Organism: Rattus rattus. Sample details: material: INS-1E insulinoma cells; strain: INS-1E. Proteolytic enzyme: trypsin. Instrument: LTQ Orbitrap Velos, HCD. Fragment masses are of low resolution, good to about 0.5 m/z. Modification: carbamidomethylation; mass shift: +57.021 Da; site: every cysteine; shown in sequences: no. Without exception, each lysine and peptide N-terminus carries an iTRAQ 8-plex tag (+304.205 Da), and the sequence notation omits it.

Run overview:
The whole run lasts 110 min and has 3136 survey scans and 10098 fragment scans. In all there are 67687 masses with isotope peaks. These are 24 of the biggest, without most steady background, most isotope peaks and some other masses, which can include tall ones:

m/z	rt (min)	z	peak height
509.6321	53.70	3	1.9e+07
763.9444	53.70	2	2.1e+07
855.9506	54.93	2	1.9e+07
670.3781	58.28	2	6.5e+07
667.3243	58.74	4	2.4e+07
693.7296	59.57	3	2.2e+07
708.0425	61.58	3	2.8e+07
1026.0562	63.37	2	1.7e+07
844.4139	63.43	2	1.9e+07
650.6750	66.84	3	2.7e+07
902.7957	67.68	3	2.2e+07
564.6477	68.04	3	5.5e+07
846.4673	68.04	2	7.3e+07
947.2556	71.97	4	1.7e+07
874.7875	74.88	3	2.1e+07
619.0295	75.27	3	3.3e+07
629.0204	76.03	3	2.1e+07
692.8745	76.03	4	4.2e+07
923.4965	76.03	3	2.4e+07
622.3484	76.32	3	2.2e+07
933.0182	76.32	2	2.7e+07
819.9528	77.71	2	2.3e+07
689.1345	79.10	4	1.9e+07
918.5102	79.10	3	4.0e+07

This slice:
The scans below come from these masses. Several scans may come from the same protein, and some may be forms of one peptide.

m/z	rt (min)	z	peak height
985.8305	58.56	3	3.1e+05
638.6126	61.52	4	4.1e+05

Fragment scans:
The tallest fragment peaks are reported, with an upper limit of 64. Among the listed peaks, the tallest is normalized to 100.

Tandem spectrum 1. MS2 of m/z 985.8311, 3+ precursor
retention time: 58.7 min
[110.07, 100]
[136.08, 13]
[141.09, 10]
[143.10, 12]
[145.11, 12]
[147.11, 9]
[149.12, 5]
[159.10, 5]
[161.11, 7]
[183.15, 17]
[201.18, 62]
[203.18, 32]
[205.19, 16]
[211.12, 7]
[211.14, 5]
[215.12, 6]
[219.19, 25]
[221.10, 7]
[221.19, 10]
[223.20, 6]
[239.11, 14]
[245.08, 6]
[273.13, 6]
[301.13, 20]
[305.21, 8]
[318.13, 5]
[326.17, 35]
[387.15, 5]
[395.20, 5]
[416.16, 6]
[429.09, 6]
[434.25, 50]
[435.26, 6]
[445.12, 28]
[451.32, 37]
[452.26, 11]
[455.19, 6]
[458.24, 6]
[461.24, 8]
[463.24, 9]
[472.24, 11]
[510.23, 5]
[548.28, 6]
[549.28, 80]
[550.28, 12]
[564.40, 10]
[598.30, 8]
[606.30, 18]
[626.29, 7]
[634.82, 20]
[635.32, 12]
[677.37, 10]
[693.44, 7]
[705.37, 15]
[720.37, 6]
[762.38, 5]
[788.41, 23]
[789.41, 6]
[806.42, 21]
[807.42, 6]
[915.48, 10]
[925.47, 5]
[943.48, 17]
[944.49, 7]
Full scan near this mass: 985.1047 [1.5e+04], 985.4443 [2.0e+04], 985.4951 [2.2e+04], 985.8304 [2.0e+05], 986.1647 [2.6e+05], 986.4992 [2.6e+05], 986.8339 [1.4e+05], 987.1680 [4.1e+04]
Fragment annotation: [(416.16, "y6++"), (788.41, "b5"), (762.38, "b13++"), (273.13, "y2-NH3"), (159.10, "W immonium"), (789.41, "b5 13C")]
Plausible peptides: {"VLSALQPPTGAALGCTEPGEPWEDR": "35%", "other": "65%"}
Source protein: Neurturin (Nrtn, A0ABK0LN78, Rattus norvegicus), if the peptide is right

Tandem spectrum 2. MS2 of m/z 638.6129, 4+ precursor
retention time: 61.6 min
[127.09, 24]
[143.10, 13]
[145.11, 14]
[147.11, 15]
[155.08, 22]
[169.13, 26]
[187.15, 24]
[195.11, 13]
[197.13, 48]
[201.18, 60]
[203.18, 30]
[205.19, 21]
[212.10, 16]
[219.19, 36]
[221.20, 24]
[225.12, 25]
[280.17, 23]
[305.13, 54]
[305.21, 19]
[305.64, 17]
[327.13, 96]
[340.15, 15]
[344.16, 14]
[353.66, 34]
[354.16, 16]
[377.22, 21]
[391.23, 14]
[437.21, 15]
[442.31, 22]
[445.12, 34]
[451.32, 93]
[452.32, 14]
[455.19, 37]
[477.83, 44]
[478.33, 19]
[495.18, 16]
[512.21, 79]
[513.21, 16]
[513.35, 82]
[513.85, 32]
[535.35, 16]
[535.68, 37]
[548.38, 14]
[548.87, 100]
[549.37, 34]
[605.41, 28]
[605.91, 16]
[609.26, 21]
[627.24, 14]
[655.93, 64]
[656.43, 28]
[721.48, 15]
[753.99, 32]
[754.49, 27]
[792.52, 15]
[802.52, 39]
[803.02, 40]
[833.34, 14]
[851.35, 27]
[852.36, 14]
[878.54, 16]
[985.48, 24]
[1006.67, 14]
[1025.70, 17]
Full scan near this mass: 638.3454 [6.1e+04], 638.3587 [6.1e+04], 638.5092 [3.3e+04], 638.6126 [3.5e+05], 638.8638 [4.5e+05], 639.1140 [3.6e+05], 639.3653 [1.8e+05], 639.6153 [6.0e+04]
Fragment annotation: [(451.32, "y1 +K"), (548.38, "y2 +P"), (605.41, "y3 +G"), (833.34, "y5 +PM"), (442.31, "b1 +H"), (754.49, "b8++"), (452.32, "y1 13C")]
Plausible peptides: {"HGARADKYGPGPMGPK": "75%", "other": "25%"}

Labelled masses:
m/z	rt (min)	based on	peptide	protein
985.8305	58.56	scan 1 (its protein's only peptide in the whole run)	VLSALQPPTGAALGCTEPGEPWEDR (only a guess)	Nrtn, if the peptide is right (rests on one peptide)
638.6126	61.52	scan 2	HGARADKYGPGPMGPK (uncertain)	-